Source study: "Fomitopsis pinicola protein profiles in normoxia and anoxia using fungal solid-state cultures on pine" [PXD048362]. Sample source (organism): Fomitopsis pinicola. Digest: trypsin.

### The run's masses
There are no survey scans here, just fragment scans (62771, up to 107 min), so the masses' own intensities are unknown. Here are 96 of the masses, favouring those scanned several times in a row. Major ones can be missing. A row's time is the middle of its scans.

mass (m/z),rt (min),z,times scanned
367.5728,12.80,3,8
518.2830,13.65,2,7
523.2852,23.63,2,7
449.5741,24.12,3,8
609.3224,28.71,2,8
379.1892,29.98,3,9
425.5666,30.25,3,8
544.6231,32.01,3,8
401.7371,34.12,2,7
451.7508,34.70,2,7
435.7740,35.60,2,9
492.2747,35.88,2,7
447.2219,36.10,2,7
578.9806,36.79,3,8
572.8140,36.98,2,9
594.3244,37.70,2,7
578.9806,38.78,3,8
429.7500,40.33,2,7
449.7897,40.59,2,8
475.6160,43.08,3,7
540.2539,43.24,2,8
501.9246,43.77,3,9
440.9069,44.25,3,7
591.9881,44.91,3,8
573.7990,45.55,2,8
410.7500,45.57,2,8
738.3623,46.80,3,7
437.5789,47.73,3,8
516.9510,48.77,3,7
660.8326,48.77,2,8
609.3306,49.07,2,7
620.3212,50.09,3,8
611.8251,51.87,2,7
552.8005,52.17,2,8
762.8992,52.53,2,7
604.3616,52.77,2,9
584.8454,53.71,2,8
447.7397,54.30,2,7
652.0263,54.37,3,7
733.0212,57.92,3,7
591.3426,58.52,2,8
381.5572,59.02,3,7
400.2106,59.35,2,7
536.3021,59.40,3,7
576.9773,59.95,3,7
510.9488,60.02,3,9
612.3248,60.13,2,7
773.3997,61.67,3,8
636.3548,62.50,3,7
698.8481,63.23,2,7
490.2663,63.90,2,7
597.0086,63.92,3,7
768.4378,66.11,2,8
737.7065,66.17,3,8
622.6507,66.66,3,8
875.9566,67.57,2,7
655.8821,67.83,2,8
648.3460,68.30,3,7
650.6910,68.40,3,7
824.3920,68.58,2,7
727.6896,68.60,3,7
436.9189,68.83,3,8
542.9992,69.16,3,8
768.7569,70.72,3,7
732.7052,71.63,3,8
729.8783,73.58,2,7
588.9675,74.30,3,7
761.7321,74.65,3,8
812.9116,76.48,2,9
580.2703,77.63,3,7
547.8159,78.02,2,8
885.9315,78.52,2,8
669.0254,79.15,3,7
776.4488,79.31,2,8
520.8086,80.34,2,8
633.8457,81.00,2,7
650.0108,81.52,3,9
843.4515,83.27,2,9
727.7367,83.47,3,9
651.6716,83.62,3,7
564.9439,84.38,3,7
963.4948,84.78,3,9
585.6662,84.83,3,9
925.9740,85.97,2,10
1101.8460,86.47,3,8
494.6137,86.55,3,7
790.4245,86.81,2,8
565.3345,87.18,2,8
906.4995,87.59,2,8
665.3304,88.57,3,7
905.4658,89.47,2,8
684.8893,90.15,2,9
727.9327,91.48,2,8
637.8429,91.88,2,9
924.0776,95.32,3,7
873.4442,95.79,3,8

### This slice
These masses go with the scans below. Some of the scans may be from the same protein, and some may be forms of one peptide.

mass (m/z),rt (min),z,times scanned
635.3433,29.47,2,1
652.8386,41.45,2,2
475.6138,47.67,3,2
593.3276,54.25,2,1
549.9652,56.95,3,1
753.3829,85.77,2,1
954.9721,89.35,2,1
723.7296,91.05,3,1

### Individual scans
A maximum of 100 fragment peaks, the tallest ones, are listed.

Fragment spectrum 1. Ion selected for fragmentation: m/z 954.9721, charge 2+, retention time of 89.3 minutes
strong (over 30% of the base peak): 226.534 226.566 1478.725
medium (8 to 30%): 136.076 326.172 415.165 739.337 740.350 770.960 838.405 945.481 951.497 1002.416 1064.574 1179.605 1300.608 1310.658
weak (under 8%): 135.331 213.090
Shortlist:
1. ETLSPAMDILVSSNFER: high
Peak identities:
| m/z | ion |
|---|---|
| 739.337 | y6 |
| 838.405 | y7 |
| 951.497 | y8 |
| 1064.574 | y9 |
| 1179.605 | y10 |
| 1310.658 | y11 |
| 1478.725 | y13 |
| 213.090 | b2-H2O |
| 326.172 | b3-H2O |
| 415.165 | internal-PAMD |

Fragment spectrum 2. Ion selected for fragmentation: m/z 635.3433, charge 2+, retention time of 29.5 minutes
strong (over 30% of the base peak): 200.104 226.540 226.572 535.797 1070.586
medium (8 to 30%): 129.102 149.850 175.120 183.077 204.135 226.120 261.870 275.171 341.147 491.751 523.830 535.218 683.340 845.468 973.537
Shortlist:
1. AQPQDTQILAGK: high
Peak identities:
| m/z | ion |
|---|---|
| 204.135 | y2 |
| 275.171 | y3 |
| 845.468 | y8 |
| 973.537 | y9 |
| 1070.586 | y10 |
| 535.797 | y10^2 |
| 200.104 | b2 |
| 129.102 | y1-H2O |
| 183.077 | b2-NH3 |
| 226.120 | internal-QP |
| 341.147 | internal-PQD |
| 683.340 | internal-PQDTQI |

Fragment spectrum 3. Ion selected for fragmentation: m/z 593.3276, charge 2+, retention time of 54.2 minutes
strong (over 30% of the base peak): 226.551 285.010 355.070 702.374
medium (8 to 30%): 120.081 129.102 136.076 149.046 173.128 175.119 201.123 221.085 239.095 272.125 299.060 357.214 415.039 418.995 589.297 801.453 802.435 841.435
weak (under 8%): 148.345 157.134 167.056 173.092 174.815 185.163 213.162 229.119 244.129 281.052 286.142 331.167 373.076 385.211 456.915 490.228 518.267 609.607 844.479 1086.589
Shortlist:
1. VGDLVIVEADR: very high
Peak identities:
| m/z | ion |
|---|---|
| 175.119 | y1 |
| 490.228 | y4 |
| 589.297 | y5 |
| 702.374 | y6 |
| 801.453 | y7 |
| 1086.589 | y10 |
| 272.125 | b3 |
| 385.211 | b4 |
| 286.142 | y5-H2O^2 |
| 129.102 | a2 |
| 244.129 | a3 |
| 357.214 | a4 |

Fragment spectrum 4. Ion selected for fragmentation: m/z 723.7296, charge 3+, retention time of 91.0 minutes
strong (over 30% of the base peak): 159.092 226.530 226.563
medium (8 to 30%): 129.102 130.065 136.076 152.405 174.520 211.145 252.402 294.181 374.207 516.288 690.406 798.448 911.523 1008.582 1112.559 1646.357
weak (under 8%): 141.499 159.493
Shortlist:
1. GVPLHSVPTSWPLYIVEFK: high
Peak identities:
| m/z | ion |
|---|---|
| 294.181 | y2 |
| 798.448 | y6 |
| 911.523 | y7 |
| 1008.582 | y8 |
| 690.406 | b7 |
| 129.102 | a2 |
| 211.145 | internal-PL |
| 374.207 | internal-PLY |
| 136.076 | immonium Y |
| 159.092 | immonium W |

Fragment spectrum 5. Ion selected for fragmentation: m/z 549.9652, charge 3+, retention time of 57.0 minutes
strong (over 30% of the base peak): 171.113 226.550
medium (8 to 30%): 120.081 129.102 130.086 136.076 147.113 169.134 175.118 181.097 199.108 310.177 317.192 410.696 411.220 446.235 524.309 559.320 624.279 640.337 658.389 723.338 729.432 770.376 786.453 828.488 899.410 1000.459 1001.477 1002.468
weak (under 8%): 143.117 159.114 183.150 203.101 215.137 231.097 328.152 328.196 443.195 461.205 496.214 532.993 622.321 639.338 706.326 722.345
Shortlist:
1. SDGHVQVPVAVLEAAR: very high
Peak identities:
| m/z | ion |
|---|---|
| 175.118 | y1 |
| 317.192 | y3 |
| 446.235 | y4 |
| 559.320 | y5 |
| 658.389 | y6 |
| 729.432 | y7 |
| 828.488 | y8 |
| 496.214 | b5 |
| 624.279 | b6 |
| 723.338 | b7 |
| 410.696 | b8^2 |
| 706.326 | b7-NH3 |

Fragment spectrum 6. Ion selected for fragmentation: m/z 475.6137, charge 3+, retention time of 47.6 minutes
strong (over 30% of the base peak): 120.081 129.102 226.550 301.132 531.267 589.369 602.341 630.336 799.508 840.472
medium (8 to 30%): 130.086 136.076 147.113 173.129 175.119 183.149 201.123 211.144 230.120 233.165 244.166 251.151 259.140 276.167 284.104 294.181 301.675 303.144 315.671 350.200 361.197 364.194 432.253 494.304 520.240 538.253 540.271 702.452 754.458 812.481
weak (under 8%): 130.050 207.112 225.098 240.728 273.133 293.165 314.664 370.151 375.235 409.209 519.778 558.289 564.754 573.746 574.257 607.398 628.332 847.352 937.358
Shortlist:
1. GKADVSIFILHPK: high
Peak identities:
| m/z | ion |
|---|---|
| 147.113 | y1 |
| 244.166 | y2 |
| 494.304 | y4 |
| 607.398 | y5 |
| 754.458 | y6 |
| 558.289 | b6 |
| 129.102 | y1-H2O |
| 130.086 | y1-NH3 |
| 364.194 | y3-NH3 |
| 120.081 | b3-H2O^2 |
| 540.271 | b6-H2O |

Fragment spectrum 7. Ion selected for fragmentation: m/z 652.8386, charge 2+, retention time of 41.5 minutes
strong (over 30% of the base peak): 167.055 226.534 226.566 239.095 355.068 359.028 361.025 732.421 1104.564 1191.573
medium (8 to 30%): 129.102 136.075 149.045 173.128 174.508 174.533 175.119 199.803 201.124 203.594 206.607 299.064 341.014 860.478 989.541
Shortlist:
1. ISDEQTLETIR: very high
Peak identities:
| m/z | ion |
|---|---|
| 175.119 | y1 |
| 732.421 | y6 |
| 860.478 | y7 |
| 989.541 | y8 |
| 1104.564 | y9 |
| 1191.573 | y10 |
| 201.124 | b2 |
| 173.128 | a2 |

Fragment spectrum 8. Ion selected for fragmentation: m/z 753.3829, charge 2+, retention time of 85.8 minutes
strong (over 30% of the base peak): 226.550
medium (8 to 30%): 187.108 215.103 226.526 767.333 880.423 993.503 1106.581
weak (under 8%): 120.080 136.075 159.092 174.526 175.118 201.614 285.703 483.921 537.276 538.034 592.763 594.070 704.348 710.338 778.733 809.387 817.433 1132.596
Shortlist:
1. DVGQILLDDGSAFR: very high
Peak identities:
| m/z | ion |
|---|---|
| 175.118 | y1 |
| 537.276 | y5 |
| 767.333 | y7 |
| 880.423 | y8 |
| 993.503 | y9 |
| 1106.581 | y10 |
| 215.103 | b2 |
| 187.108 | a2 |
| 120.080 | immonium F |

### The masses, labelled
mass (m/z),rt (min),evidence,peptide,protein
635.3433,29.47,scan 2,AQPQDTQILAGK,PSP1 C-terminal domain-containing protein (S8FDN2)
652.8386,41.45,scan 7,ISDEQTLETIR,threonine synthase (S8EFZ7)
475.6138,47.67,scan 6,GKADVSIFILHPK,threonine synthase (S8EFZ7)
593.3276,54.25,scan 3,VGDLVIVEADR,PSP1 C-terminal domain-containing protein (S8FDN2)
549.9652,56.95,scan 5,SDGHVQVPVAVLEAAR,threonine synthase (S8EFZ7)
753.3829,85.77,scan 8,DVGQILLDDGSAFR,PSP1 C-terminal domain-containing protein (S8FDN2)
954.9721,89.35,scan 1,ETLSPAMDILVSSNFER,threonine synthase (S8EFZ7)
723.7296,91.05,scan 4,GVPLHSVPTSWPLYIVEFK,PSP1 C-terminal domain-containing protein (S8FDN2)

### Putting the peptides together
- Scans 1, 5, 6 and 7: 4 peptides of threonine synthase (FOMPIDRAFT_1035557, S8EFZ7, Fomitopsis schrenkii). These scans cover residues 164-176, 331-347, 379-394 and 402-412 of its 524 residues.
- Scans 2, 3, 4 and 8: 4 peptides of PSP1 C-terminal domain-containing protein (FOMPIDRAFT_1124226, S8FDN2, Fomitopsis schrenkii). These scans cover residues 240-253, 489-507, 525-535 and 594-605 of its 681 residues.